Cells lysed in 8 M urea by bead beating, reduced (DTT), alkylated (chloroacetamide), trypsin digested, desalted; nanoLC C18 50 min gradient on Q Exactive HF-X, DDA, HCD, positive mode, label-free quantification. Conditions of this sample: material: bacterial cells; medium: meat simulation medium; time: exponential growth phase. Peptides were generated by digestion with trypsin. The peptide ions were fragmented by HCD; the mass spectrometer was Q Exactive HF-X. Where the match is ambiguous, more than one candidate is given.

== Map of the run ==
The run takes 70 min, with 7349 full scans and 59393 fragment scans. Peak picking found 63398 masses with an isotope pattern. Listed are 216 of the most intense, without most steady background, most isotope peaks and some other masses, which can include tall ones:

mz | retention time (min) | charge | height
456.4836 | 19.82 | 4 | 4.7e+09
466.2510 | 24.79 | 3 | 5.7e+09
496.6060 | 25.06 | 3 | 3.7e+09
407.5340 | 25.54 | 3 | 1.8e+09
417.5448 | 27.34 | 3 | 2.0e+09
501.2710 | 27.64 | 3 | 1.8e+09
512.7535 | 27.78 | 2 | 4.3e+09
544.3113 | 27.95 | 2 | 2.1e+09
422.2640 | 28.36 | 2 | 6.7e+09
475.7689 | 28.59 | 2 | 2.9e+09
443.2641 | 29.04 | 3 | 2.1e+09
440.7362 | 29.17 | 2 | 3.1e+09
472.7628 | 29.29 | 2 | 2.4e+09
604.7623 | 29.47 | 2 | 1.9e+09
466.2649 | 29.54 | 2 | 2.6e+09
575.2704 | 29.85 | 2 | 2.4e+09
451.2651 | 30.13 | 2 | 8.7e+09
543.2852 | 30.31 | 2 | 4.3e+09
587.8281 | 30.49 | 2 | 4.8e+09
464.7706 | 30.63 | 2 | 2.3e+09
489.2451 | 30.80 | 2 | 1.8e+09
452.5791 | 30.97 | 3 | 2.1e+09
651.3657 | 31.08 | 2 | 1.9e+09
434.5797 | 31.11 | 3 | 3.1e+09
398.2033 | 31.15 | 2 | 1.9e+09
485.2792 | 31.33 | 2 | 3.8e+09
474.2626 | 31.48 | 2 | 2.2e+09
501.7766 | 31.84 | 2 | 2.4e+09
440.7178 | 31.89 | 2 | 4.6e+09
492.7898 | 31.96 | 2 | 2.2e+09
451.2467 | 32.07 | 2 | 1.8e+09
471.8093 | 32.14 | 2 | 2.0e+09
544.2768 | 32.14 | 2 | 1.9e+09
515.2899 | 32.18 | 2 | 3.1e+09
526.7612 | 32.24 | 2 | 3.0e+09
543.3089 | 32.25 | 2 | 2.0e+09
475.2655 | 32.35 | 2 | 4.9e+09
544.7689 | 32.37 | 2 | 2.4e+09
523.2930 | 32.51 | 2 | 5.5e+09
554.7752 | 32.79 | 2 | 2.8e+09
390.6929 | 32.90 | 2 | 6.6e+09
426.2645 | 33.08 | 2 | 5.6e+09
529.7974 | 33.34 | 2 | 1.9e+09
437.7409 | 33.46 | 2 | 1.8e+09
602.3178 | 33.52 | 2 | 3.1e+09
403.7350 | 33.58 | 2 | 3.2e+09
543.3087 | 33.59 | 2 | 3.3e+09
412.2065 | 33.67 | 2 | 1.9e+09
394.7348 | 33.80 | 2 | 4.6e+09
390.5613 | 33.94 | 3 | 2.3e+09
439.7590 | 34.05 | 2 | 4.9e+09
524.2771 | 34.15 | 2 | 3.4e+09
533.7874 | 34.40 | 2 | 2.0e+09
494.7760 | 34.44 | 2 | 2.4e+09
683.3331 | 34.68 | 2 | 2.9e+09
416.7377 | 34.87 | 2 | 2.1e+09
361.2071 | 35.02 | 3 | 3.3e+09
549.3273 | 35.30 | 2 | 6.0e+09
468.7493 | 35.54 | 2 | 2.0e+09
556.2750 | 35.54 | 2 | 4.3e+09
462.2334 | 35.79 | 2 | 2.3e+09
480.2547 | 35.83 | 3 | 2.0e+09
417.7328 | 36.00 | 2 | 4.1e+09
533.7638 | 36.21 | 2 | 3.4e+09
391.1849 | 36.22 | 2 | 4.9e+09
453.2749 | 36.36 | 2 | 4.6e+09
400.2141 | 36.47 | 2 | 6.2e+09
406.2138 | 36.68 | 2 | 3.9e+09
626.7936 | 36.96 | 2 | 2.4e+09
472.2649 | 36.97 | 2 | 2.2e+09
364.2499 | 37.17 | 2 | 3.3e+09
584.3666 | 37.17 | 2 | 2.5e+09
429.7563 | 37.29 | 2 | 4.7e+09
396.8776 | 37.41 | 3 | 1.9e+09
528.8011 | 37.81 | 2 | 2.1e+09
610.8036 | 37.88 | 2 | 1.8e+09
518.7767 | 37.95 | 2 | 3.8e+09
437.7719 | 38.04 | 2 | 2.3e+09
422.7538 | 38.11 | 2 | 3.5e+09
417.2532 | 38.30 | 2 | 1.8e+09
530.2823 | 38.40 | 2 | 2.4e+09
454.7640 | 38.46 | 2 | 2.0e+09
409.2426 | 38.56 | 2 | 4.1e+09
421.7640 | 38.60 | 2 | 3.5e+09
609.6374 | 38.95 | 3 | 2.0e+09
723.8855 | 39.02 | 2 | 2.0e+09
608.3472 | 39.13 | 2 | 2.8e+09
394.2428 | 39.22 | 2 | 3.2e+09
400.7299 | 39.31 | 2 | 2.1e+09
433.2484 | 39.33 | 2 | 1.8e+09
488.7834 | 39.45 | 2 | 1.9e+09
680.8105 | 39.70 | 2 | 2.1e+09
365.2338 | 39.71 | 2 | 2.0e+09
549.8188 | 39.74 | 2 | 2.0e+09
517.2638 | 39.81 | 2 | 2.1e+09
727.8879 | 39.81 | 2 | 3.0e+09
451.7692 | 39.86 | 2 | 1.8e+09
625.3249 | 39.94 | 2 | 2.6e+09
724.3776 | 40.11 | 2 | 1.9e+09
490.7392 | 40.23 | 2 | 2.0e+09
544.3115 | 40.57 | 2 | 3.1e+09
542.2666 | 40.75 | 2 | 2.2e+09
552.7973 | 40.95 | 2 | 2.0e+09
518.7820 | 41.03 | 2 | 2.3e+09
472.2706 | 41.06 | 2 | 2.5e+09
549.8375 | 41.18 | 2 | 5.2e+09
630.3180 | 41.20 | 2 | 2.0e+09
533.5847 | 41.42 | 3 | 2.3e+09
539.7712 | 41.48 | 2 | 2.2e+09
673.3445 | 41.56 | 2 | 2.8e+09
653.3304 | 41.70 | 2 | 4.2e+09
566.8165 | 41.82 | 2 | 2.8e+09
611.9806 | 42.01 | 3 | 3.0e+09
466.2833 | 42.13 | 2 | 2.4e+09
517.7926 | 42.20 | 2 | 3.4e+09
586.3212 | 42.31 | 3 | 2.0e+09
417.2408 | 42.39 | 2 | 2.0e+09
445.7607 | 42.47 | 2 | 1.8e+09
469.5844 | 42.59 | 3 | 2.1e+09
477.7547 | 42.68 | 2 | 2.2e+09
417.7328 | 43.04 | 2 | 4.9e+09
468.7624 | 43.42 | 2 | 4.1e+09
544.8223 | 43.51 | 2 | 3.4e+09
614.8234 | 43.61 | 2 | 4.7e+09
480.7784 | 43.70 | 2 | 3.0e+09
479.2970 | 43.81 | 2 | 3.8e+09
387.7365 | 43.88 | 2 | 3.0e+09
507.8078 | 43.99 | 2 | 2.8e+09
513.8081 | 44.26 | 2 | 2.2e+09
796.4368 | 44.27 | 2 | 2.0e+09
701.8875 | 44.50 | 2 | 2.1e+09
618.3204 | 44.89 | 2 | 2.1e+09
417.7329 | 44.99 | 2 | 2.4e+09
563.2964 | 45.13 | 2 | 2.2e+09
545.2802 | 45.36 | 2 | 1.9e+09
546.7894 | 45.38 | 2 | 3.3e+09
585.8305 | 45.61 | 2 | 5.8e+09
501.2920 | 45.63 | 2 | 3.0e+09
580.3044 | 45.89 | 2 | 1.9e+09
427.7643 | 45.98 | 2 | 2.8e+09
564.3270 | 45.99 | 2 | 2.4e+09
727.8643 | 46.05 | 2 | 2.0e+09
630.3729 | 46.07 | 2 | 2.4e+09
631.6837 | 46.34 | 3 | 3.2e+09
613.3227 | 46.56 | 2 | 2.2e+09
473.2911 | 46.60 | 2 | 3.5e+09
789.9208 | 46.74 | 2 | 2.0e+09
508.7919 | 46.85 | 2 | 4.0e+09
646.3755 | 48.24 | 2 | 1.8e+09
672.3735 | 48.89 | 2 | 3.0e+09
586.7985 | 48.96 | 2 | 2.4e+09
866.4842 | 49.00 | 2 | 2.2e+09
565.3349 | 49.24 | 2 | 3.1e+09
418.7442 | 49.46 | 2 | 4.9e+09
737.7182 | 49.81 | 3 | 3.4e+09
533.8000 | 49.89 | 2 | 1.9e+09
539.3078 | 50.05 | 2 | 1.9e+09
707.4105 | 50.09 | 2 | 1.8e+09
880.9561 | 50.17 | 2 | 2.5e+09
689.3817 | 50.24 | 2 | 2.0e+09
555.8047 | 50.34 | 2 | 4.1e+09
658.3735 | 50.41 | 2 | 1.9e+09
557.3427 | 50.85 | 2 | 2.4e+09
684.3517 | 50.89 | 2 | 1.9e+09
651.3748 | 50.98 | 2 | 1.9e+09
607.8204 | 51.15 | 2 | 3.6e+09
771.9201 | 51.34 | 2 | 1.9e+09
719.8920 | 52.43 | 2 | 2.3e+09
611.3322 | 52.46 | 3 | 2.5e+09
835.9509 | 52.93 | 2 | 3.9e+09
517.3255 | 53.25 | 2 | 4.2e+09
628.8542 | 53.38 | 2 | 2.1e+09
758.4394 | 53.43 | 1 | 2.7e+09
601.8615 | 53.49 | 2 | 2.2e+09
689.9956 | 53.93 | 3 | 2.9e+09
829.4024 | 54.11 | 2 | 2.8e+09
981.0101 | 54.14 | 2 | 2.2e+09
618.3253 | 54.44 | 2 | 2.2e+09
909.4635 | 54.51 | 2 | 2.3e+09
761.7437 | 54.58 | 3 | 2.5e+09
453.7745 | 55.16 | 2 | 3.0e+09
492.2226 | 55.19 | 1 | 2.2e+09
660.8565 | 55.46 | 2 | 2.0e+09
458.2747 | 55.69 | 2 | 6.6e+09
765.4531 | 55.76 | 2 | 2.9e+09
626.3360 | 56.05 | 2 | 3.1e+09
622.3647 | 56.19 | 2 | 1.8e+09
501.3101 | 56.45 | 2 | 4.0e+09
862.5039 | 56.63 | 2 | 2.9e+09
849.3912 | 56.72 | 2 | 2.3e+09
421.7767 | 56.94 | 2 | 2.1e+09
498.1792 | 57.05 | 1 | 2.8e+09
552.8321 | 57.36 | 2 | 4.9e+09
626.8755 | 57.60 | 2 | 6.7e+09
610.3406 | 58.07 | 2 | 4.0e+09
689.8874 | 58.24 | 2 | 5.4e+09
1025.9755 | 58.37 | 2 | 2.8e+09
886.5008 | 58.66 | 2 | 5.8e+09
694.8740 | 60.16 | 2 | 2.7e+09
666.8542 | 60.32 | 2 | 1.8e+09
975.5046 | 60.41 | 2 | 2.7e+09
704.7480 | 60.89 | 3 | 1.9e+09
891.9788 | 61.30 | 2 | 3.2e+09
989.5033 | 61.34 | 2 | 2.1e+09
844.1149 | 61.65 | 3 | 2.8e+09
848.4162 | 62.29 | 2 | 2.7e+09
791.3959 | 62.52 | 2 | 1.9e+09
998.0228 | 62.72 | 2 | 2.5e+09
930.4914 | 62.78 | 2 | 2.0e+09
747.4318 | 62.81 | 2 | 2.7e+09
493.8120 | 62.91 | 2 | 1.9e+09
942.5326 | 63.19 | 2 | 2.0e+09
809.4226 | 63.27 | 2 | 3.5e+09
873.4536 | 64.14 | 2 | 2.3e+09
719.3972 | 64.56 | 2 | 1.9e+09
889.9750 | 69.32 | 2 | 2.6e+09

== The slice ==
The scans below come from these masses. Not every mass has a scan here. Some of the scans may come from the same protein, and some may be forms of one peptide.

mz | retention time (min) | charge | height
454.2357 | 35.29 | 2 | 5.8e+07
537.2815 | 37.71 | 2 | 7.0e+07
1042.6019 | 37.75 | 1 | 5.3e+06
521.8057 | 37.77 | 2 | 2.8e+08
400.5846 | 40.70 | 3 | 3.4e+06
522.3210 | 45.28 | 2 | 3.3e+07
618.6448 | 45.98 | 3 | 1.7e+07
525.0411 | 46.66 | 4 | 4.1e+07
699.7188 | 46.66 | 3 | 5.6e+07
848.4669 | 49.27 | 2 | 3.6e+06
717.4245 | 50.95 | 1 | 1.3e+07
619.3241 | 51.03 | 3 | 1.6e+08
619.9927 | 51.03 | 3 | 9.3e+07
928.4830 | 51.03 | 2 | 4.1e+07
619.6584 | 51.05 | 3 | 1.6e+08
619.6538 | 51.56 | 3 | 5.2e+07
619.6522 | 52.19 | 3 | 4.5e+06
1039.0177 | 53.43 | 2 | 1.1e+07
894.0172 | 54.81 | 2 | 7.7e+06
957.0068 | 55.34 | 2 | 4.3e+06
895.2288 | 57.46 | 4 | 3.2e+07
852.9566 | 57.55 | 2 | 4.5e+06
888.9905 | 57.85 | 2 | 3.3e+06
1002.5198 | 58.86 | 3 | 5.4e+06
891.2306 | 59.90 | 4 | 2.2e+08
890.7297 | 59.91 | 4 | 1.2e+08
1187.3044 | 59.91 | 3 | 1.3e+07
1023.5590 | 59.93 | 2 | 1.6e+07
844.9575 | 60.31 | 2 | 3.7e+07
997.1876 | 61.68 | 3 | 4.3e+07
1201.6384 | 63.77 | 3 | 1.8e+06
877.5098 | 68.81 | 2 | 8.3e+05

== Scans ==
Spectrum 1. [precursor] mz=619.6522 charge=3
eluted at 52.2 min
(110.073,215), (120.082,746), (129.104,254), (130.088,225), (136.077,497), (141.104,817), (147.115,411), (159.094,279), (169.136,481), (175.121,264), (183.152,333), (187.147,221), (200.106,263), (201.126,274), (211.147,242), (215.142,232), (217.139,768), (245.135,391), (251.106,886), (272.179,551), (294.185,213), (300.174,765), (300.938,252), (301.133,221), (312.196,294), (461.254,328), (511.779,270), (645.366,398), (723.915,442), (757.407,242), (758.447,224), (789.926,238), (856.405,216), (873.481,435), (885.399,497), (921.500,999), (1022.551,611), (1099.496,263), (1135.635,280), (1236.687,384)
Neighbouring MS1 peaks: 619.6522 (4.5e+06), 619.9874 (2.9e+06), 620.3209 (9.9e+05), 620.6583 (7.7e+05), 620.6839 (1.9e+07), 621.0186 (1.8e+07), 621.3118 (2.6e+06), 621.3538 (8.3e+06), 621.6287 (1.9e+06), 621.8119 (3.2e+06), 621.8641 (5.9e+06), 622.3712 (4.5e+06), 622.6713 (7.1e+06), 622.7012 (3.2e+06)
Candidate: DYGPHPFAVDLN(+0.98)QAAIK (0.70); or DYGPHPFAVDLNQ(+0.98)AAIK (0.15); or something else (0.15)
Source protein: Cupin type-2 domain-containing protein (C122C_0152, A0ABP2B971)
What each peak is under the best match: 110.073 = Imm-H, 120.082 = Imm-F, 129.104 = y1-H2O, 130.088 = y1-NH3, 136.077 = Imm-Y, 147.115 = y1, 251.106 = a2, 645.366 = y6, 758.447 = y7, 789.926 = y15^2, 873.481 = y8, 885.399 = b8, 1099.496 = b10

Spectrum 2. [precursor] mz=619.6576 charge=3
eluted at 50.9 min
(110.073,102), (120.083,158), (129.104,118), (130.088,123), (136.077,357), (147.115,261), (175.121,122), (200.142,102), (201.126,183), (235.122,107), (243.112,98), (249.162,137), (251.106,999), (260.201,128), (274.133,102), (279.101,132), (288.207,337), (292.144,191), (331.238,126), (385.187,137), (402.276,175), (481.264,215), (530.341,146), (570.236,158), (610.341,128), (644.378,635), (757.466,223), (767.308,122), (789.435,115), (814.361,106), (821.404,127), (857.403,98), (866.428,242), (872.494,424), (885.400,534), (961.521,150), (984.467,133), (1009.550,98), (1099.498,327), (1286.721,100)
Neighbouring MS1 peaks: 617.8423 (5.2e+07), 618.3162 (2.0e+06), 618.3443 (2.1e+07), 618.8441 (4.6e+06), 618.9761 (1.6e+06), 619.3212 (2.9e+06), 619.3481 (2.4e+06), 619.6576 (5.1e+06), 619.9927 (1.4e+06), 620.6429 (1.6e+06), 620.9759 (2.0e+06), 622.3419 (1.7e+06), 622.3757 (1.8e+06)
Candidate: DYGPHPFAVDLNQAAIK picked at isotope +1 (0.99)
Source protein: Cupin type-2 domain-containing protein (C122C_0152, A0ABP2B971)
What each peak is: 110.073 = Imm-H, 120.083 = Imm-F, 129.104 = y1-H2O, 130.088 = y1-NH3, 136.077 = Imm-Y, 147.115 = y1, 235.122 = int(PH), 243.112 = int(NQ), 251.106 = a2, 260.201 = y2, 279.101 = b2, 292.144 = int(GPH), 331.238 = y3, 385.187 = int(NQAA), 402.276 = y4, 530.341 = y5, 570.236 = b5, 644.378 = y6, 757.466 = y7, 789.435 = y15^2, 814.361 = b7, 857.403 = a8, 872.494 = y8, 885.400 = b8, 984.467 = b9, 1099.498 = b10, 1286.721 = y12

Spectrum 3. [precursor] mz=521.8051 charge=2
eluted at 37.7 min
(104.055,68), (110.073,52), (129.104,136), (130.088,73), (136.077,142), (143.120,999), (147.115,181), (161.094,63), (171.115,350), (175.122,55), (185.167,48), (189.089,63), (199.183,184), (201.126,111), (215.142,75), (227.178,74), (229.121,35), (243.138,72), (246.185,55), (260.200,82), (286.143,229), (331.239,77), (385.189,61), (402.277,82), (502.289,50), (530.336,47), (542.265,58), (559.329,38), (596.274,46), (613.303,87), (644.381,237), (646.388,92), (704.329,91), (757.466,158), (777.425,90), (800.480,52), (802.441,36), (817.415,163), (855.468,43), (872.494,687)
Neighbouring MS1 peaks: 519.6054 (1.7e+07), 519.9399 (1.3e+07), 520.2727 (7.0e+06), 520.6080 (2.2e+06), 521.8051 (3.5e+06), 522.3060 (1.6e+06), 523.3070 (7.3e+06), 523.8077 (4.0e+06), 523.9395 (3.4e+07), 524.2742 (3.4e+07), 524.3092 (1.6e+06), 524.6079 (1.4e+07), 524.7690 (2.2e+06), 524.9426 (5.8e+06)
Candidate: AVDLNQAAIK (0.99)
Source protein: Cupin type-2 domain-containing protein (C122C_0152, A0ABP2B971)
What each peak is: 129.104 = y1-H2O, 130.088 = y1-NH3, 143.120 = a2, 147.115 = y1, 171.115 = b2, 201.126 = int(DL-CO), 229.121 = int(DL), 260.200 = y2, 286.143 = b3, 331.239 = y3, 385.189 = int(NQAA), 402.277 = y4, 530.336 = y5, 644.381 = y6, 757.466 = y7, 855.468 = y8-NH3, 872.494 = y8

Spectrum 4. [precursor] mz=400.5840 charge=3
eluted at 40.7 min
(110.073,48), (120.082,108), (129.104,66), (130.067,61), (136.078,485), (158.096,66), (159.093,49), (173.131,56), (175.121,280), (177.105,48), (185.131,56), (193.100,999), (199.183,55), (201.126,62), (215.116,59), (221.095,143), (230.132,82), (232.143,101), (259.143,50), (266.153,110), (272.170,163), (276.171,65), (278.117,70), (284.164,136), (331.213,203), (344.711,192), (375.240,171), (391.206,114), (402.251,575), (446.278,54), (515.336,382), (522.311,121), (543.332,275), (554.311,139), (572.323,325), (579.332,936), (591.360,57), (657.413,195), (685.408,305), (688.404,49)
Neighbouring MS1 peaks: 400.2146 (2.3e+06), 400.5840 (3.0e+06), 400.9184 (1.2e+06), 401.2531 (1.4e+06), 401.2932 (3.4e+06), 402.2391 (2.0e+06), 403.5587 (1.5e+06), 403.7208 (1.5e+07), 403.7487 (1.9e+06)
Candidate: RLGASSIIAVGR (0.99)
Source protein: Quinone oxidoreductase (C122C_0016, A0ABM9V539)
What each peak is: 158.096 = y1-NH3, 175.121 = y1, 215.116 = y2-NH3, 232.143 = y2, 331.213 = y3, 402.251 = y4, 515.336 = y5, 554.311 = b6-H2O, 572.323 = b6, 657.413 = a7, 685.408 = b7
Apparently also in the isolation window: GYGFVTR (2+), giving 221.095 = b2, 276.171 = y2, 278.117 = b3, 375.240 = y3, 522.311 = y4, 579.332 = y5

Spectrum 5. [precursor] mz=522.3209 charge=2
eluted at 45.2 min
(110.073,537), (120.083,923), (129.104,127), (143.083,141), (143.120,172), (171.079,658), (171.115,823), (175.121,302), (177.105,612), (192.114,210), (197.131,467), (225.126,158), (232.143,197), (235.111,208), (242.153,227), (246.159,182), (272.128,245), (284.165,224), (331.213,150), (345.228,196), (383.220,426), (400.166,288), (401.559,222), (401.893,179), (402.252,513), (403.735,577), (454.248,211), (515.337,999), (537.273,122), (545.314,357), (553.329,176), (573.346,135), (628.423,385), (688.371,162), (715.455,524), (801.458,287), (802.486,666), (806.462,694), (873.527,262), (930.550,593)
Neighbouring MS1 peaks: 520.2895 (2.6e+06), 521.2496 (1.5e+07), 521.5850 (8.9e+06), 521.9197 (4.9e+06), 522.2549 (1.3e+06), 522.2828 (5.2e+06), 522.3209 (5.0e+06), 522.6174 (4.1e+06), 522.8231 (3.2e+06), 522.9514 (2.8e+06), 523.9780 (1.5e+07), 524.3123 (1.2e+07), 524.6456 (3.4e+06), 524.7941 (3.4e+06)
Compared with scan 4, the neutral mass is about 156.10 Da lighter. The peaks in common include that scan's y1, y2, y3, y4 and y5.
Candidate: LGASSIIAVGR (0.99)
Source protein: Quinone oxidoreductase (C122C_0016, A0ABM9V539)
What each peak is: 143.120 = a2, 171.115 = b2, 175.121 = y1, 232.143 = y2, 242.153 = b3, 331.213 = y3, 402.252 = y4, 515.337 = y5, 628.423 = y6, 715.455 = y7, 802.486 = y8, 873.527 = y9, 930.550 = y10

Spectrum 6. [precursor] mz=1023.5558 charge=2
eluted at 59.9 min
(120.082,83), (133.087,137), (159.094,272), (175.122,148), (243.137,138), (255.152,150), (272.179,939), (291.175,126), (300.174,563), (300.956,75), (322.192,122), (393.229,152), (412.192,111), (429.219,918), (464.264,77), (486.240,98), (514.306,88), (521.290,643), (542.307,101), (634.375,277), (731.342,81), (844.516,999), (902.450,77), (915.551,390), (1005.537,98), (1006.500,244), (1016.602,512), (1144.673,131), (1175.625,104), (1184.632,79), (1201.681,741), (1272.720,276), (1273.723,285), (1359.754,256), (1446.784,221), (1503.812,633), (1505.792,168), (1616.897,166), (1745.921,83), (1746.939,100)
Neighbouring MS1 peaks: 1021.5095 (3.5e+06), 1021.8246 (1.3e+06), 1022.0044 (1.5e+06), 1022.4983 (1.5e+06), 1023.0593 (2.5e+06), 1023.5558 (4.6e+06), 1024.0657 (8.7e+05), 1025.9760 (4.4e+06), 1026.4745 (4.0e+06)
Candidate: WIEIGSSAGQTAPIIGAAFR picked at isotope +1 (0.99)
Source protein: Quinone oxidoreductase (C122C_0016, A0ABM9V539)
What each peak is: 120.082 = Imm-F, 159.094 = Imm-W, 175.122 = y1, 243.137 = int(IE), 272.179 = a2, 300.174 = b2, 322.192 = y2, 393.229 = y3, 429.219 = b3, 464.264 = y4, 514.306 = a4, 521.290 = y5, 542.307 = b4, 634.375 = y6, 844.516 = y8, 915.551 = y9, 1016.602 = y10, 1201.681 = y12, 1272.720 = y13, 1273.723 = y13 iso1, 1359.754 = y14, 1446.784 = y15, 1503.812 = y16, 1616.897 = y17

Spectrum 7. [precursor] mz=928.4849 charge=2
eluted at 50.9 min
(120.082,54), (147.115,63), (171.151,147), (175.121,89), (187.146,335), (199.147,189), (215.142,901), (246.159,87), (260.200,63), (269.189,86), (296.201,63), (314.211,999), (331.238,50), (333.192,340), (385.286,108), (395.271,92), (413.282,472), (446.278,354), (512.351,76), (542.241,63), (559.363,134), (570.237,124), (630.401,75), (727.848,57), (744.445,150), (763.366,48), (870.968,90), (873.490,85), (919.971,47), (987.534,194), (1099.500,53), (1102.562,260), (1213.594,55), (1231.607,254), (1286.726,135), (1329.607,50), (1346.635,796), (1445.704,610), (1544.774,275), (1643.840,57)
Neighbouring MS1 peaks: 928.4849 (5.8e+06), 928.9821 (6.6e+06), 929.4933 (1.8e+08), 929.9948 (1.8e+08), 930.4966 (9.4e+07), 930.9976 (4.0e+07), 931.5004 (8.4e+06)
Relative to scan 3, this peptide measures about 813.36 Da heavier. The peaks in common include that scan's y1, y2 and y3. Shifted by that mass: scan 3's b3 to 1099.500 (b10 here).
Candidate: DYGPHPFAVDLNQAAIK (0.90)
Source protein: Cupin type-2 domain-containing protein (C122C_0152, A0ABP2B971)
What each peak is: 120.082 = Imm-F, 147.115 = y1, 260.200 = y2, 314.211 = y3-NH3, 331.238 = y3, 542.241 = a5, 570.237 = b5, 727.848 = b13^2, 763.366 = b14^2, 870.968 = y16^2, 919.971 = prec-NH3^2, 1099.500 = b10, 1286.726 = y12

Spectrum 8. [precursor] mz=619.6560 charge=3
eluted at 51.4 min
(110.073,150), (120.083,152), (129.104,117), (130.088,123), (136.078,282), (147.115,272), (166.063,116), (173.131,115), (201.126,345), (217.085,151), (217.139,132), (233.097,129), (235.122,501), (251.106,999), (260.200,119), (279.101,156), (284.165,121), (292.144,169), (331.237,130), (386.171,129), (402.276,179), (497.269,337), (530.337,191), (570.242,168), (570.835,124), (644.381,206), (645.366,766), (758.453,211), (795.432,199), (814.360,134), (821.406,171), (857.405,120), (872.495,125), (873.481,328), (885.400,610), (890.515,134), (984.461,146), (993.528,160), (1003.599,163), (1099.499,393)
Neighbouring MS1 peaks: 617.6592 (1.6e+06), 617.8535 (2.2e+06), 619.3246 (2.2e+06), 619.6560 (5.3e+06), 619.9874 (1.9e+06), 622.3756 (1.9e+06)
Relative to scan 7, this peptide measures about 0.99 Da heavier. Shared peaks include that scan's b5, b10, y1, y2 and y3.
Candidate: DYGPHPFAVDLN(+0.98)QAAIK (0.80); or DYGPHPFAVDLNQAAIK picked at isotope +1 (0.15)
Source protein: Cupin type-2 domain-containing protein (C122C_0152, A0ABP2B971)
What each peak is under the best match: 110.073 = Imm-H, 120.083 = Imm-F, 129.104 = y1-H2O, 130.088 = y1-NH3, 136.078 = Imm-Y, 147.115 = y1, 235.122 = int(PH), 251.106 = a2, 260.200 = y2, 279.101 = b2, 292.144 = int(GPH), 331.237 = y3, 386.171 = int(N(+0.98)QAA), 402.276 = y4, 530.337 = y5, 570.242 = b5, 645.366 = y6, 758.453 = y7, 814.360 = b7, 857.405 = a8, 873.481 = y8, 885.400 = b8, 984.461 = b9, 1099.499 = b10

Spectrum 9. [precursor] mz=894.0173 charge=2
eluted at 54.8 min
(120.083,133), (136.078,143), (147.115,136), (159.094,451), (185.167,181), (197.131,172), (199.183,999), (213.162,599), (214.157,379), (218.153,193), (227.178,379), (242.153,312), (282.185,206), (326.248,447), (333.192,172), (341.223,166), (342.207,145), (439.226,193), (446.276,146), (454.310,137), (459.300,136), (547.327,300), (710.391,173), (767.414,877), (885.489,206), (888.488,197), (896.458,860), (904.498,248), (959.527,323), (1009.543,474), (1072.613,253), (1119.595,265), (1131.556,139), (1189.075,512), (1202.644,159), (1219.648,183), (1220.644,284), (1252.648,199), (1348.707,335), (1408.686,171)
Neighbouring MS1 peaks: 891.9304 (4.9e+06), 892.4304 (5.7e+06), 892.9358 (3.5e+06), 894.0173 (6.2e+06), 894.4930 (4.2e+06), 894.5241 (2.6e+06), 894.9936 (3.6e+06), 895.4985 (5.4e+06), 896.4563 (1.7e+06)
Candidate: VLILGATGSAGSMAVQIAK (0.99)
Source protein: Quinone oxidoreductase (C122C_0016, A0ABM9V539)
What each peak is: 147.115 = y1, 185.167 = a2, 213.162 = b2, 218.153 = y2, 326.248 = b3, 459.300 = y4, 904.498 = y9, 1119.595 = y12, 1202.644 = y13-H2O, 1220.644 = y13, 1348.707 = y15
Apparently also in the isolation window: QIVDLM(+15.99)LADVNQTLAK (2+), giving 242.153 = b2, 341.223 = b3, 888.488 = y8, 959.527 = y9, 1072.613 = y10, 1219.648 = y11

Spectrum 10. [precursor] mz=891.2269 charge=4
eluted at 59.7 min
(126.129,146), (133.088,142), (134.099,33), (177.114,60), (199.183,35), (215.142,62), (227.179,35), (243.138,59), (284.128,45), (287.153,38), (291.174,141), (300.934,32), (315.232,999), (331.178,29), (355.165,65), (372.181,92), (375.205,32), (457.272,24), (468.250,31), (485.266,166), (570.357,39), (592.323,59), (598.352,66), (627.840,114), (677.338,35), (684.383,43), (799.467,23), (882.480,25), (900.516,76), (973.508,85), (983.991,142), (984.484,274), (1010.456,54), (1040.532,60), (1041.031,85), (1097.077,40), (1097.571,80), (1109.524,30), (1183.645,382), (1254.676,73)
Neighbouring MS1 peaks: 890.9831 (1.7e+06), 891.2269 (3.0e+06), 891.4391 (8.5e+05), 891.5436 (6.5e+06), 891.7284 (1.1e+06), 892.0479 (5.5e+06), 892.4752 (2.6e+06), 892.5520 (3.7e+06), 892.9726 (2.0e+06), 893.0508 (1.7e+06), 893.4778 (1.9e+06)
Candidate: LTIDKDITPGEAIIIPDNTWHNVINVGDQVMK picked at isotope +2 (0.40); or LTIDKDITPGEAIIIPDN(+0.98)TWHNVINVGDQVMK picked at isotope +1 (0.15); or LTIDKDITPGEAIIIPDNTWHN(+0.98)VINVGDQVMK picked at isotope +1 (0.15); or LTIDKDITPGEAIIIPDNTWHNVIN(+0.98)VGDQVMK picked at isotope +1 (0.15)
Source protein: Cupin type-2 domain-containing protein (C122C_0152, A0ABP2B971)
What each peak is under the best match: 215.142 = b2, 592.323 = b11^2, 627.840 = b12^2, 677.338 = y6, 684.383 = b13^2, 799.467 = b7, 900.516 = b8, 983.991 = y17^2, 984.484 = y17^2 iso1, 1040.532 = y18^2, 1041.031 = y18^2 iso1, 1097.077 = y19^2, 1097.571 = y19^2 iso1, 1183.645 = b11, 1254.676 = b12

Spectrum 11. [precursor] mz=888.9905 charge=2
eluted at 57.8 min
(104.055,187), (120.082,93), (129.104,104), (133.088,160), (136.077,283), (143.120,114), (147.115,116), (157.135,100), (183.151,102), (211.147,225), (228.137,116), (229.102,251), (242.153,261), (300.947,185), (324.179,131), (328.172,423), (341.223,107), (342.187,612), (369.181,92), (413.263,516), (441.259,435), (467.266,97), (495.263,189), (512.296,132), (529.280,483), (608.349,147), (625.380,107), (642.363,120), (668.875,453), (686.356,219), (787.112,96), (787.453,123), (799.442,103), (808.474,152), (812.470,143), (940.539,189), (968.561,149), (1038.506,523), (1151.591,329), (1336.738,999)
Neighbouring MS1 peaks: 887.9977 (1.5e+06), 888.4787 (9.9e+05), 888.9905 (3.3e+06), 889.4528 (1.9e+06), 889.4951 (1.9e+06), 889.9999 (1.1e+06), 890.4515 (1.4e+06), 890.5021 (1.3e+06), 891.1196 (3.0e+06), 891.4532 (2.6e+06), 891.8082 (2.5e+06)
Candidate: LPMVPGVDGVGLLPNGNK (0.90)
Source protein: Quinone oxidoreductase (C122C_0016, A0ABM9V539)
What each peak is: 104.055 = Imm-M, 129.104 = y1-H2O, 147.115 = y1, 183.151 = a2, 211.147 = b2, 229.102 = int(PM), 324.179 = b3-H2O, 328.172 = int(PMV), 342.187 = b3, 369.181 = int(PGVD), 413.263 = a4, 441.259 = b4, 529.280 = y5, 642.363 = y6, 668.875 = y14^2, 812.470 = y8, 968.561 = y10, 1336.738 = y14

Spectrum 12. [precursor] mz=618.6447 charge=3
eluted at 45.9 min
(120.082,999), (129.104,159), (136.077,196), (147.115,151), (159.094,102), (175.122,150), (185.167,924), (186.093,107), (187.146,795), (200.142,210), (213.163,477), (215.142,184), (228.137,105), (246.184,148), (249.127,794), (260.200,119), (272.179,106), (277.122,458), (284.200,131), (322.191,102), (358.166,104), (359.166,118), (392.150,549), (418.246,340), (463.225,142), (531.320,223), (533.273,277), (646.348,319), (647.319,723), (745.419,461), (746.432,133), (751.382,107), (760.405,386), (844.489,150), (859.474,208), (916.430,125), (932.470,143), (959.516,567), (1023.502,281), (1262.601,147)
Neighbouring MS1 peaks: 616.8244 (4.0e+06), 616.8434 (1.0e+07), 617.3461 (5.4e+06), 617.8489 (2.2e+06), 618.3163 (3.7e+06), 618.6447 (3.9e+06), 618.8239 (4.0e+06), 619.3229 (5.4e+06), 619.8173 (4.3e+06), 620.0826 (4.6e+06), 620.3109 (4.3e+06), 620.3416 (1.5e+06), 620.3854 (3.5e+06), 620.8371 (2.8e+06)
Candidate: no confident match

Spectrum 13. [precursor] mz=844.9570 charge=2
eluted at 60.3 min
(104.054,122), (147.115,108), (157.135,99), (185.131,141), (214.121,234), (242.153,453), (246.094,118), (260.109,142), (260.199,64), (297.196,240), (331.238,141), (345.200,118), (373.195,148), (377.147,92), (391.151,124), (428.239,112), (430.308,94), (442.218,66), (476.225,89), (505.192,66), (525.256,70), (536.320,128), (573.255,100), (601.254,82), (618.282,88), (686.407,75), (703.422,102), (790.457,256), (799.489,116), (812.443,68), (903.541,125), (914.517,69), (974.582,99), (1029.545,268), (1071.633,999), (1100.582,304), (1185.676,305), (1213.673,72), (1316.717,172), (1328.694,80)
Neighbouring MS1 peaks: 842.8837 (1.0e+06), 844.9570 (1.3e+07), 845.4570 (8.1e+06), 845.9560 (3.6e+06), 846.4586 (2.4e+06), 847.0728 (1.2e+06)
Candidate: IAGMMNPALSSWVALK (0.99)
Source protein: Quinone oxidoreductase (C122C_0016, A0ABM9V539)
What each peak is: 104.054 = Imm-M, 147.115 = y1, 157.135 = a2, 185.131 = b2, 242.153 = b3, 246.094 = int(MN), 260.109 = int(AGM), 260.199 = y2, 331.238 = y3, 345.200 = a4, 373.195 = b4, 391.151 = int(AGMM), 430.308 = y4, 536.320 = y10^2, 601.254 = b6-NH3, 618.282 = b6, 703.422 = y6, 790.457 = y7, 903.541 = y8, 974.582 = y9, 1071.633 = y10, 1185.676 = y11, 1316.717 = y12

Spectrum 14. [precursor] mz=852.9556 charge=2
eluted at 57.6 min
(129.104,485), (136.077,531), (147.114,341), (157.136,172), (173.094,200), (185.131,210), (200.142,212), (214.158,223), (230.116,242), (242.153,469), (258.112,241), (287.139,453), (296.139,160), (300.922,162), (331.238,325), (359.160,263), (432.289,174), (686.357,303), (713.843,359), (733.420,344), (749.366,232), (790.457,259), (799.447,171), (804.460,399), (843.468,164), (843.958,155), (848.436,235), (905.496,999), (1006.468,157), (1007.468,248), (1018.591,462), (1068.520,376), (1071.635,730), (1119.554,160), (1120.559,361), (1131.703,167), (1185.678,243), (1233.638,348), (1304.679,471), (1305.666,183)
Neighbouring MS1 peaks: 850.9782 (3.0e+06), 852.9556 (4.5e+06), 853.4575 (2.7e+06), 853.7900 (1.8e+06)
Relative to scan 13, the neutral mass is about 16.00 Da heavier. The peaks in common include scan 13's b2, b3, y1, y3, y7, y10 and y11.
Candidate: IAGMM(+15.99)NPALSSWVALK (0.80); or IAGM(+15.99)MNPALSSWVALK (0.10)
Source protein: Quinone oxidoreductase (C122C_0016, A0ABM9V539)
What each peak is under the best match: 129.104 = y1-H2O, 147.114 = y1, 157.136 = a2, 185.131 = b2, 214.158 = a3, 242.153 = b3, 331.238 = y3, 790.457 = y7, 843.958 = prec-H2O^2, 1071.635 = y10, 1185.678 = y11
Apparently also in the isolation window: SAHPNIEVGYTQELLTAETATLAK (3+), giving 296.139 = b3, 432.289 = y4, 733.420 = y7, 749.366 = b7, 804.460 = y8, 848.436 = b8, 1018.591 = y10, 1068.520 = b10

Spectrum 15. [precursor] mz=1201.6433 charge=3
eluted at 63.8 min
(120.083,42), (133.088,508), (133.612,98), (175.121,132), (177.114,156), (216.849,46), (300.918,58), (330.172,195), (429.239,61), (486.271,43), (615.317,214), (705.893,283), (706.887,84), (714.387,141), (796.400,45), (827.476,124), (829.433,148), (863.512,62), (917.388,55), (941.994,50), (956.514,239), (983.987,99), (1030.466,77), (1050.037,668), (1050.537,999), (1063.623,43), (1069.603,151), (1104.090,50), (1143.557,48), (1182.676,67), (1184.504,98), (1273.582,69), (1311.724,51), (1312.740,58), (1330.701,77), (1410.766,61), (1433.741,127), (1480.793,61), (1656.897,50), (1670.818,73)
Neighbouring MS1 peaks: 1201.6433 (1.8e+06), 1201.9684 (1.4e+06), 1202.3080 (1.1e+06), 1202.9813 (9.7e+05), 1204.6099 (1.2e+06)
Candidate: no reliable match

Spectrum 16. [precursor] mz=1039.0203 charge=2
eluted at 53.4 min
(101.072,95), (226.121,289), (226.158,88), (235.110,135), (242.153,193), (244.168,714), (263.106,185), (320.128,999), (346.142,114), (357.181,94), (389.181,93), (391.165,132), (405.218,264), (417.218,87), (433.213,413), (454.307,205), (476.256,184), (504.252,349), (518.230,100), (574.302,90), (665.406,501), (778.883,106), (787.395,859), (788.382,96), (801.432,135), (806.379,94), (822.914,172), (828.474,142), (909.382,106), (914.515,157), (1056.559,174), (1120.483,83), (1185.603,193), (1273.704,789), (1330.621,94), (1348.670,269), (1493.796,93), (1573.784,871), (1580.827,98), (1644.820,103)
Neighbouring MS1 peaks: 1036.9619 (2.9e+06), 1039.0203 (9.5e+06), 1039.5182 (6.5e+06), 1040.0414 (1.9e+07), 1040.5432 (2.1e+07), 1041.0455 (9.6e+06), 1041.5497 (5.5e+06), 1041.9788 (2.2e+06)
Candidate: DFGLAPQYENNYPNPLPK (0.99)
Source protein: Quinone oxidoreductase (C122C_0016, A0ABM9V539)
What each peak is: 101.072 = Imm-Q, 226.121 = int(PQ), 226.158 = y2-H2O, 235.110 = a2, 242.153 = int(GLA), 244.168 = y2, 263.106 = b2, 320.128 = b3, 405.218 = a4, 433.213 = b4, 454.307 = y4, 476.256 = a5, 504.252 = b5, 518.230 = int(PQYE), 665.406 = y6, 778.883 = y13-NH3^2, 787.395 = y13^2, 822.914 = y14^2, 828.474 = y7, 1056.559 = y9, 1185.603 = y10, 1348.670 = y11, 1573.784 = y13, 1644.820 = y14

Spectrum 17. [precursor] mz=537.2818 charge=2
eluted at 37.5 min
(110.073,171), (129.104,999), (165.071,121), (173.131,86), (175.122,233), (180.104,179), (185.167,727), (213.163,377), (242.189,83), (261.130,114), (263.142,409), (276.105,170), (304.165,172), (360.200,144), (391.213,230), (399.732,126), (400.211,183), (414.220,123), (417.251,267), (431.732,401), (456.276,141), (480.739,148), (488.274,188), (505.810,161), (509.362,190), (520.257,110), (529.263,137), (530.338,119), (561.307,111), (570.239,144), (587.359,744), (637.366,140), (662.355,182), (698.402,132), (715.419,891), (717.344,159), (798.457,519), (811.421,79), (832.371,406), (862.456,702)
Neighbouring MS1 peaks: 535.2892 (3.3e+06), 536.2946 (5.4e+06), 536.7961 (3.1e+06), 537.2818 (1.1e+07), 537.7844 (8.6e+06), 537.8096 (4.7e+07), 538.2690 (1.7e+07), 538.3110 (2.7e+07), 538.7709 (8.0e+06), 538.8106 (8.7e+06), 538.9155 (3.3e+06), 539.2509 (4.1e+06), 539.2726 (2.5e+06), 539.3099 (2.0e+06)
Candidate: LKDYGPHPF (0.80); or something else (0.20)
Source protein: Cupin type-2 domain-containing protein (C122C_0152, A0ABP2B971), if the peptide is right
What each peak is: 110.073 = Imm-H, 242.189 = b2, 263.142 = y2, 480.739 = y8^2, 717.344 = y6, 811.421 = b7, 832.371 = y7

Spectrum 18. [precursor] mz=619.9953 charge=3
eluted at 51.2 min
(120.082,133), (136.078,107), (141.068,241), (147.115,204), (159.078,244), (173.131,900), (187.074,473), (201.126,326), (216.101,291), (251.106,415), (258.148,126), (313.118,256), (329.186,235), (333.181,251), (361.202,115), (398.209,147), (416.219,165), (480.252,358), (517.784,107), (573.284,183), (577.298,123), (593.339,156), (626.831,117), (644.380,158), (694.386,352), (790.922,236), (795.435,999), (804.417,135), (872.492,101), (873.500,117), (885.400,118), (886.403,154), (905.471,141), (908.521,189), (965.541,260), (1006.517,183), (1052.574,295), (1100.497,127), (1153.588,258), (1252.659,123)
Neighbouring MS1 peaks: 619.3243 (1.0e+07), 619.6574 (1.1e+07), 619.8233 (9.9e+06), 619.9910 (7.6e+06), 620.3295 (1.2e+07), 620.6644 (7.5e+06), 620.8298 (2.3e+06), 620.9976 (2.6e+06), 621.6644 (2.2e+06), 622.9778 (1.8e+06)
Candidate: DYGPHPFAVDLNQAAIK picked at isotope +2 (0.55); or something else (0.45)
Source protein: Cupin type-2 domain-containing protein (C122C_0152, A0ABP2B971), if the peptide is right
What each peak is: 120.082 = Imm-F, 136.078 = Imm-Y, 147.115 = y1, 251.106 = a2, 644.380 = y6, 872.492 = y8, 873.500 = y8 iso1, 885.400 = b8, 886.403 = b8 iso1

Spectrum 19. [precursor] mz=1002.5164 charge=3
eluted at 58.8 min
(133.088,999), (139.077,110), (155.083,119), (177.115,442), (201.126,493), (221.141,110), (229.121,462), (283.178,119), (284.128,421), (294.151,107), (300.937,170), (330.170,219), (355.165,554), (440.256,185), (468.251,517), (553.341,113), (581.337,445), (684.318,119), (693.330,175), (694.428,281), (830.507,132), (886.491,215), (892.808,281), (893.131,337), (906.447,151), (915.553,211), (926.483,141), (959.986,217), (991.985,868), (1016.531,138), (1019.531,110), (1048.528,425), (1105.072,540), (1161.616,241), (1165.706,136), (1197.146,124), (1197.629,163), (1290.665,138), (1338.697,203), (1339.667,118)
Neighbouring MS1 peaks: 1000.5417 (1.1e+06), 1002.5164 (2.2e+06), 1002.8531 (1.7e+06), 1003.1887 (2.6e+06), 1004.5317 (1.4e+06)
Candidate: DITPGEAIIIPDNTWHNVINVGDQVM(+15.99)K (0.90)
Source protein: Cupin type-2 domain-containing protein (C122C_0152, A0ABP2B971)
What each peak is: 201.126 = a2, 229.121 = b2, 284.128 = int(PGE), 294.151 = y2, 330.170 = b3, 355.165 = int(PGEA), 468.251 = int(PGEAI), 581.337 = int(PGEAII), 693.330 = y6, 906.447 = y8, 926.483 = y25^3, 959.986 = y17-CH4SO^2, 991.985 = y17^2, 1016.531 = y18-CH4SO^2, 1019.531 = y9, 1048.528 = y18^2, 1105.072 = y19^2, 1161.616 = y20^2, 1338.697 = y24^2

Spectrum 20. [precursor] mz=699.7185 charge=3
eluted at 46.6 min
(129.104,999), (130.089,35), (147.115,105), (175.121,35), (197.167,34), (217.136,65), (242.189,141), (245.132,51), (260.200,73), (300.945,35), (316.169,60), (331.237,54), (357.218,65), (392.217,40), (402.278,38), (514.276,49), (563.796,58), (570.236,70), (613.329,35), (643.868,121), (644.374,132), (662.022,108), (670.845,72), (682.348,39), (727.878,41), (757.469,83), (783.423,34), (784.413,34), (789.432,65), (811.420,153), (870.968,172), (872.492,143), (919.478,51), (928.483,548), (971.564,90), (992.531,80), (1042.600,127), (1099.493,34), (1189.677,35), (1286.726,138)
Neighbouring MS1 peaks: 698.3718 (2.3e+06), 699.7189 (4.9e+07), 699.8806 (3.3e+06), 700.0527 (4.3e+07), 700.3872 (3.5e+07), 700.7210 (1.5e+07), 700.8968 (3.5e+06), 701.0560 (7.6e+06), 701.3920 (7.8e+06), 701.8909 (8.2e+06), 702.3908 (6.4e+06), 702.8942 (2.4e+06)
Compared with scan 7, this peptide measures about 241.18 Da heavier. The peaks in common include that scan's y1, y2, y3, y12 and y16^2. Shifted by that mass: that scan's b5 to 811.420 (b7 here).
Candidate: LKDYGPHPFAVDLNQAAIK (0.99)
Source protein: Cupin type-2 domain-containing protein (C122C_0152, A0ABP2B971)
What each peak is: 129.104 = y1-H2O, 130.089 = y1-NH3, 147.115 = y1, 217.136 = int(PF-CO), 242.189 = b2, 245.132 = int(PF), 260.200 = y2, 316.169 = int(PFA), 331.237 = y3, 357.218 = b3, 402.278 = y4, 563.796 = b10^2, 613.329 = b11^2, 643.868 = y12^2, 644.374 = y12^2 iso1, 662.022 = y18^3, 670.845 = b12^2, 757.469 = y7, 783.423 = a7, 784.413 = b14^2, 789.432 = y15^2, 811.420 = b7, 870.968 = y16^2, 872.492 = y8, 919.478 = b17^2, 928.483 = y17^2, 971.564 = y9, 992.531 = y18^2, 1042.600 = y10, 1189.677 = y11, 1286.726 = y12

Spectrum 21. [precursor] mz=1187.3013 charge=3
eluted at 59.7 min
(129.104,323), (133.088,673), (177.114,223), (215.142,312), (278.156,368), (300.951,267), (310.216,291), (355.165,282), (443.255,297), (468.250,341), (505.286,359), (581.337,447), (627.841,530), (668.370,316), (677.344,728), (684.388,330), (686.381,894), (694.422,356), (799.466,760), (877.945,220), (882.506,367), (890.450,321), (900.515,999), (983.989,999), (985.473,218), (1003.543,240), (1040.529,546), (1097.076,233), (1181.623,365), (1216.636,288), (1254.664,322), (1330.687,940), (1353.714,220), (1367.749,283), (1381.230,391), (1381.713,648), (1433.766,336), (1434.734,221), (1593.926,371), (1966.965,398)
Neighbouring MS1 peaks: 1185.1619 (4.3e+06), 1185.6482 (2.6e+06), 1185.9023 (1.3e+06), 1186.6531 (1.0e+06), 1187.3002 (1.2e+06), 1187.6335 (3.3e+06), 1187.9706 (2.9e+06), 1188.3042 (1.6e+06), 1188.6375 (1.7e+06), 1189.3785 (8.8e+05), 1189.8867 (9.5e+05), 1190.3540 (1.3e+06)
Candidate: LTIDKDITPGEAIIIPDNTWHNVINVGDQVMK (0.99)
Source protein: Cupin type-2 domain-containing protein (C122C_0152, A0ABP2B971)
What each peak is: 129.104 = y1-H2O, 215.142 = b2, 278.156 = y2, 310.216 = b3-H2O, 355.165 = int(PGEA), 443.255 = b4, 468.250 = int(PGEAI), 505.286 = y4, 581.337 = int(PGEAII), 627.841 = b12^2, 668.370 = b6-H2O, 677.344 = y6, 684.388 = b13^2, 686.381 = b6, 799.466 = b7, 877.945 = y15^2, 882.506 = b8-H2O, 890.450 = y8, 900.515 = b8, 983.989 = y17^2, 1003.543 = y9, 1040.529 = y18^2, 1097.076 = y19^2, 1181.623 = prec-NH3^3, 1216.636 = y11, 1254.664 = b12, 1330.687 = y24^2, 1353.714 = y12, 1367.749 = b13, 1381.230 = y25^2, 1433.766 = b26-NH3^2, 1593.926 = b15, 1966.965 = y17

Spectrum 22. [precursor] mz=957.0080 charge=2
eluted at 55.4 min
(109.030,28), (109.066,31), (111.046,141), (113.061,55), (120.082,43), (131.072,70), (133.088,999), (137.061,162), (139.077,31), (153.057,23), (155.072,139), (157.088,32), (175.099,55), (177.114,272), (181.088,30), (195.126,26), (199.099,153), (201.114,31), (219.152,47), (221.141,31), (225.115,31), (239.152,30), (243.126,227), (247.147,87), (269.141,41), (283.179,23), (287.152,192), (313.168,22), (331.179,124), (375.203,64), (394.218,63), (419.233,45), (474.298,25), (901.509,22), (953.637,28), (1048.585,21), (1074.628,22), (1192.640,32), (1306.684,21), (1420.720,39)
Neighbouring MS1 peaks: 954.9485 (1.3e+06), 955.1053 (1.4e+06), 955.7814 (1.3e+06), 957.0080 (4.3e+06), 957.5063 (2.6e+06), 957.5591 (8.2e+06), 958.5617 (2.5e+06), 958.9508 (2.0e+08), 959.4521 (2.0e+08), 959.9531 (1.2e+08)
Candidate: VFFVNNGSFAEQVVVEK (0.90)
Source protein: Quinone oxidoreductase (C122C_0016, A0ABM9V539)
What each peak is: 120.082 = Imm-F, 219.152 = a2, 247.147 = b2, 394.218 = b3, 474.298 = y4, 901.509 = y8, 1048.585 = y9, 1192.640 = y11, 1306.684 = y12, 1420.720 = y13

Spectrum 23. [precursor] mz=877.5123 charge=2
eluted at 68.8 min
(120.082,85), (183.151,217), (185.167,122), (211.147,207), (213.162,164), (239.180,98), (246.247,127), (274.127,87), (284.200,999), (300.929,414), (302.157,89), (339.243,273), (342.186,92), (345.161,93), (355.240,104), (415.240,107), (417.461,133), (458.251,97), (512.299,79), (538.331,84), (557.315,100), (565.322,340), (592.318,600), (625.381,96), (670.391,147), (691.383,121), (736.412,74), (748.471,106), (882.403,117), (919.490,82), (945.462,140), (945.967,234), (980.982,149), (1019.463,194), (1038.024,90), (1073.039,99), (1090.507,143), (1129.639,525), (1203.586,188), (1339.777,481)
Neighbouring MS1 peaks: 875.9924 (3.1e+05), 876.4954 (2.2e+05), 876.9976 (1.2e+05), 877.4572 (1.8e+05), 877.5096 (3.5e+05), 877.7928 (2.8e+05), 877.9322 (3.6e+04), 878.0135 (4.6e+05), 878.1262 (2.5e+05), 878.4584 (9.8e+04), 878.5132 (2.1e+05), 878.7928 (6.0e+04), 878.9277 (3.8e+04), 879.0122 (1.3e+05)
Candidate: LGLMPLPLEVVPFGSGK (0.90)
Source protein: Ribose-5-phosphate isomerase A (rpiA, A0A9Q3SZC6)
What each peak is: 120.082 = Imm-F, 183.151 = int(PL-CO), 211.147 = int(PL), 284.200 = b3, 302.157 = int(GLM), 342.186 = int(LMP), 415.240 = b4, 512.299 = b5, 538.331 = int(PLEVV), 565.322 = y11^2, 592.318 = y6, 625.381 = b6, 670.391 = y13^2, 691.383 = y7, 919.490 = y9, 1129.639 = y11, 1339.777 = y13
Apparently also in the isolation window: IVAAMALAGSENSLVLAHAAYDETGR (3+), giving 213.162 = b2, 355.240 = b4, 557.315 = b6, 882.403 = y8, 1019.463 = y9, 1090.507 = y10, 1203.586 = y11

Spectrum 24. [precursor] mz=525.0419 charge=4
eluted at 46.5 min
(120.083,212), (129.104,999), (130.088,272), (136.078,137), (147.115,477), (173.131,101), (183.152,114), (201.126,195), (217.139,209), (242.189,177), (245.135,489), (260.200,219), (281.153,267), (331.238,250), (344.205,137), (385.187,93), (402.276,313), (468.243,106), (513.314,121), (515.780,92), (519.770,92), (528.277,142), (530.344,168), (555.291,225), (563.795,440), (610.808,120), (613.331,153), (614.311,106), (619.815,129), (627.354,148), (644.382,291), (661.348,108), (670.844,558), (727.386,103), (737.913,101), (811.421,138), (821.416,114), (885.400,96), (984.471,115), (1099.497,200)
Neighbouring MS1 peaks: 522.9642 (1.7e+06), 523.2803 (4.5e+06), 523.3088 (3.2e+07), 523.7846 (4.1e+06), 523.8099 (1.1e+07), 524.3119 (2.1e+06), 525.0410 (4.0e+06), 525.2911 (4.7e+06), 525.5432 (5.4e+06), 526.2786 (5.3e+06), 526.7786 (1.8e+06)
Same neutral mass as scan 20, in a different charge state and at about the same time. Shared peaks include that scan's b7, b10^2, b11^2, b12^2, y1, y2, y3 and y4.
Candidate: LKDYGPHPFAVDLNQAAIK (0.99)
Source protein: Cupin type-2 domain-containing protein (C122C_0152, A0ABP2B971)
What each peak is: 120.083 = Imm-F, 129.104 = y1-H2O, 130.088 = y1-NH3, 136.078 = Imm-Y, 147.115 = y1, 242.189 = b2, 260.200 = y2, 331.238 = y3, 385.187 = int(NQAA), 402.276 = y4, 513.314 = y5-NH3, 528.277 = b9^2, 563.795 = b10^2, 613.331 = b11^2, 627.354 = y6-NH3, 644.382 = y6, 670.844 = b12^2, 727.386 = b13^2, 811.421 = b7

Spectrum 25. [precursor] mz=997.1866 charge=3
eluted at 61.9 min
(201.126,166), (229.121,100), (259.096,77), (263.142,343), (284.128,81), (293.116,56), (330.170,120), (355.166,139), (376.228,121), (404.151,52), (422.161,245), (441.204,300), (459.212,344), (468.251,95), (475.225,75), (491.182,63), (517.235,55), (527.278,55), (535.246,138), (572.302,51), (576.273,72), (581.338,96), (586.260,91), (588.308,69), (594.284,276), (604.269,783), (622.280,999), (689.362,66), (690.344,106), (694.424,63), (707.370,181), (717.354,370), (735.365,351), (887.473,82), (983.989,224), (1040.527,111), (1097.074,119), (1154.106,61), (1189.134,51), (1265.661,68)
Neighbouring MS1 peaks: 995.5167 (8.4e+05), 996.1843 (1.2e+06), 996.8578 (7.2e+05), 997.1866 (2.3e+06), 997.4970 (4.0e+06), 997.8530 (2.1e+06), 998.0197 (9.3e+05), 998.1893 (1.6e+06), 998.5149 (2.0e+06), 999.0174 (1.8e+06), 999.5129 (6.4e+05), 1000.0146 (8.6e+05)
Relative to scan 19, this peptide measures about 15.99 Da lighter. Recurring here: that scan's b2 and b3. Moved by the same mass, divided by the ion's charge: that scan's y17^2 to 983.989, y18^2 to 1040.527, y19^2 to 1097.074.
Candidate: DITPGEAIIIPDNTWHNVINVGDQVMK (0.60); or something else (0.40)
Source protein: Cupin type-2 domain-containing protein (C122C_0152, A0ABP2B971), if the peptide is right
What each peak is: 201.126 = a2, 229.121 = b2, 330.170 = b3, 983.989 = y17^2, 1040.527 = y18^2, 1097.074 = y19^2, 1189.134 = y21^2

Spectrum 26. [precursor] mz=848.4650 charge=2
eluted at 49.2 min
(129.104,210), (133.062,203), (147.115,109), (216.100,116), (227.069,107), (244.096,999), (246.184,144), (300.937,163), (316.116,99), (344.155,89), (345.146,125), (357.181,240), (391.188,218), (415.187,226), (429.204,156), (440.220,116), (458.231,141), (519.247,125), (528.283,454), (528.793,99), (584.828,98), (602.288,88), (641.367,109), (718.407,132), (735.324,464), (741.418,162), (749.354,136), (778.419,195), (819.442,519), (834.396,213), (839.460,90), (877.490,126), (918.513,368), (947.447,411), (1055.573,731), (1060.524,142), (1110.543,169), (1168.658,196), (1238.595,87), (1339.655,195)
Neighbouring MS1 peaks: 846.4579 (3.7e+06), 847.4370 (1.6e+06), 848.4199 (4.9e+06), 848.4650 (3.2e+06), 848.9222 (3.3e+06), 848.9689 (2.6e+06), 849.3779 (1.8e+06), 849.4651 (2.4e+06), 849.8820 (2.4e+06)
Candidate: VDEALIHVTASALSNR (0.90)
Source protein: Quinone oxidoreductase (C122C_0016, A0ABM9V539)
What each peak is: 316.116 = int(DEA), 415.187 = b4, 429.204 = int(DEAL), 528.283 = y10^2, 584.828 = y11^2, 641.367 = y12^2, 741.418 = y14^2, 778.419 = b7, 819.442 = y8, 839.460 = prec-H2O^2, 877.490 = b8, 918.513 = y9, 1055.573 = y10, 1168.658 = y11
Apparently also in the isolation window: DQLTQYLVSEQKED (2+), giving 244.096 = b2, 357.181 = b3, 391.188 = y3, 458.231 = b4, 519.247 = y4, 735.324 = y6, 749.354 = b6, 834.396 = y7, 1110.543 = y9, 1339.655 = y11

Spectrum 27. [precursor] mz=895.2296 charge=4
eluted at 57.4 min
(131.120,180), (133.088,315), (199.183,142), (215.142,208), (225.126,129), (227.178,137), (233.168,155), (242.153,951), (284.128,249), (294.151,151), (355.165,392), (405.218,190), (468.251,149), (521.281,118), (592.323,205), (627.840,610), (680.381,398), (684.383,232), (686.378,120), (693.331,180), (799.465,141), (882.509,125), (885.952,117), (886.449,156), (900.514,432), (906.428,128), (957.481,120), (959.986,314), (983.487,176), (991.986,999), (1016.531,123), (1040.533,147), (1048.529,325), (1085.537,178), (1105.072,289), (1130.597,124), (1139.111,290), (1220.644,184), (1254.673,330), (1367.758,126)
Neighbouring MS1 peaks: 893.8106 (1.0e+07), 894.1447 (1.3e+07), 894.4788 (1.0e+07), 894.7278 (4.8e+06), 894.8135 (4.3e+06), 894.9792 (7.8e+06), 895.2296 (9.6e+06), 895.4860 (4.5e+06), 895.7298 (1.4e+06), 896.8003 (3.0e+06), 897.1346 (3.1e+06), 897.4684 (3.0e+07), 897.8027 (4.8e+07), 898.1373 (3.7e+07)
Candidate: LTIDKDITPGEAIIIPDNTWHNVINVGDQVM(+15.99)K picked at isotope +2 (0.90)
Source protein: Cupin type-2 domain-containing protein (C122C_0152, A0ABP2B971)
What each peak is: 199.183 = int(II-CO), 215.142 = b2, 227.178 = int(II), 284.128 = int(PGE), 294.151 = y2, 355.165 = int(PGEA), 468.251 = int(PGEAI), 521.281 = y4, 592.323 = b11^2, 627.840 = b12^2, 684.383 = b13^2, 686.378 = b6, 693.331 = y6, 799.465 = b7, 882.509 = b8-H2O, 885.952 = y15^2, 886.449 = y15^2 iso1, 900.514 = b8, 959.986 = y17-CH4SO^2, 991.986 = y17^2, 1016.531 = y18-CH4SO^2, 1048.529 = y18^2, 1105.072 = y19^2, 1220.644 = b22-H2O^2, 1254.673 = b12, 1367.758 = b13

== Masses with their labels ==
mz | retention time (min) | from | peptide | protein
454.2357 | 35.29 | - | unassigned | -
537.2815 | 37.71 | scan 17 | LKDYGPHPF (uncertain) | Cupin type-2 domain-containing protein (A0ABP2B971), if the peptide is right
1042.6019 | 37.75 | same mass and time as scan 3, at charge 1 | AVDLNQAAIK | Cupin type-2 domain-containing protein (A0ABP2B971)
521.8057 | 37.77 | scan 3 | AVDLNQAAIK | Cupin type-2 domain-containing protein (A0ABP2B971)
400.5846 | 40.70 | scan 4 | RLGASSIIAVGR | Quinone oxidoreductase (A0ABM9V539)
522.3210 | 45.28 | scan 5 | LGASSIIAVGR | Quinone oxidoreductase (A0ABM9V539)
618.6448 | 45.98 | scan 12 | unassigned | -
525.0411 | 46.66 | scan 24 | LKDYGPHPFAVDLNQAAIK | Cupin type-2 domain-containing protein (A0ABP2B971)
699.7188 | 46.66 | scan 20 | LKDYGPHPFAVDLNQAAIK | Cupin type-2 domain-containing protein (A0ABP2B971)
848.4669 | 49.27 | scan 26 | VDEALIHVTASALSNR | Quinone oxidoreductase (A0ABM9V539)
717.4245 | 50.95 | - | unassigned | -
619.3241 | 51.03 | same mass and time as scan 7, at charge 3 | DYGPHPFAVDLNQAAIK | Cupin type-2 domain-containing protein (A0ABP2B971)
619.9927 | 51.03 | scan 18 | DYGPHPFAVDLNQAAIK picked at isotope +2 (uncertain) | Cupin type-2 domain-containing protein (A0ABP2B971), if the peptide is right
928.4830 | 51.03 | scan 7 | DYGPHPFAVDLNQAAIK | Cupin type-2 domain-containing protein (A0ABP2B971)
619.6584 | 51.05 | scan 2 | DYGPHPFAVDLNQAAIK picked at isotope +1 | Cupin type-2 domain-containing protein (A0ABP2B971)
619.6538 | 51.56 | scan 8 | DYGPHPFAVDLN(+0.98)QAAIK (uncertain) | Cupin type-2 domain-containing protein (A0ABP2B971)
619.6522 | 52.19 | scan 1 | DYGPHPFAVDLN(+0.98)QAAIK (site uncertain) | Cupin type-2 domain-containing protein (A0ABP2B971)
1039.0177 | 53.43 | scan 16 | DFGLAPQYENNYPNPLPK | Quinone oxidoreductase (A0ABM9V539)
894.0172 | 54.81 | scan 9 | VLILGATGSAGSMAVQIAK | Quinone oxidoreductase (A0ABM9V539)
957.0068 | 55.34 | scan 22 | VFFVNNGSFAEQVVVEK | Quinone oxidoreductase (A0ABM9V539)
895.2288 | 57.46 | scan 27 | LTIDKDITPGEAIIIPDNTWHNVINVGDQVM(+15.99)K picked at isotope +2 | Cupin type-2 domain-containing protein (A0ABP2B971)
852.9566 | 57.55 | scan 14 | IAGMM(+15.99)NPALSSWVALK (site uncertain) | Quinone oxidoreductase (A0ABM9V539)
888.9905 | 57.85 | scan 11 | LPMVPGVDGVGLLPNGNK | Quinone oxidoreductase (A0ABM9V539)
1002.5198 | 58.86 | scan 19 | DITPGEAIIIPDNTWHNVINVGDQVM(+15.99)K | Cupin type-2 domain-containing protein (A0ABP2B971)
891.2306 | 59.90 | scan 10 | LTIDKDITPGEAIIIPDNTWHNVINVGDQVMK picked at isotope +2 (uncertain) | Cupin type-2 domain-containing protein (A0ABP2B971)
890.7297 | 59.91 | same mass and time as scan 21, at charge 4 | LTIDKDITPGEAIIIPDNTWHNVINVGDQVMK | Cupin type-2 domain-containing protein (A0ABP2B971)
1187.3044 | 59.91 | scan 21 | LTIDKDITPGEAIIIPDNTWHNVINVGDQVMK | Cupin type-2 domain-containing protein (A0ABP2B971)
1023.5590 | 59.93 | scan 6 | WIEIGSSAGQTAPIIGAAFR picked at isotope +1 | Quinone oxidoreductase (A0ABM9V539)
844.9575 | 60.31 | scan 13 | IAGMMNPALSSWVALK | Quinone oxidoreductase (A0ABM9V539)
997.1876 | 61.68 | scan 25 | DITPGEAIIIPDNTWHNVINVGDQVMK (uncertain) | Cupin type-2 domain-containing protein (A0ABP2B971), if the peptide is right
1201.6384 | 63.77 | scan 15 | unassigned | -
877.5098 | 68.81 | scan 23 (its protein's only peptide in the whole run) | LGLMPLPLEVVPFGSGK | rpiA (rests on one peptide)

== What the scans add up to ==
- Scans 1, 2, 3, 7, 8, 10, 19, 20, 21, 24 and 27: 5 peptides of Cupin type-2 domain-containing protein (C122C_0152, A0ABP2B971). These scans cover residues 8-26 and 84-115 of its 149 residues. Scans 17, 18 and 25 may belong here too.
- Scans 4, 5, 6, 9, 11, 13, 14, 16, 22 and 26: 9 peptides of Quinone oxidoreductase (C122C_0016, A0ABM9V539). These scans cover residues 8-41, 57-91, 106-121, 132-162 and 231-250 of its 315 residues.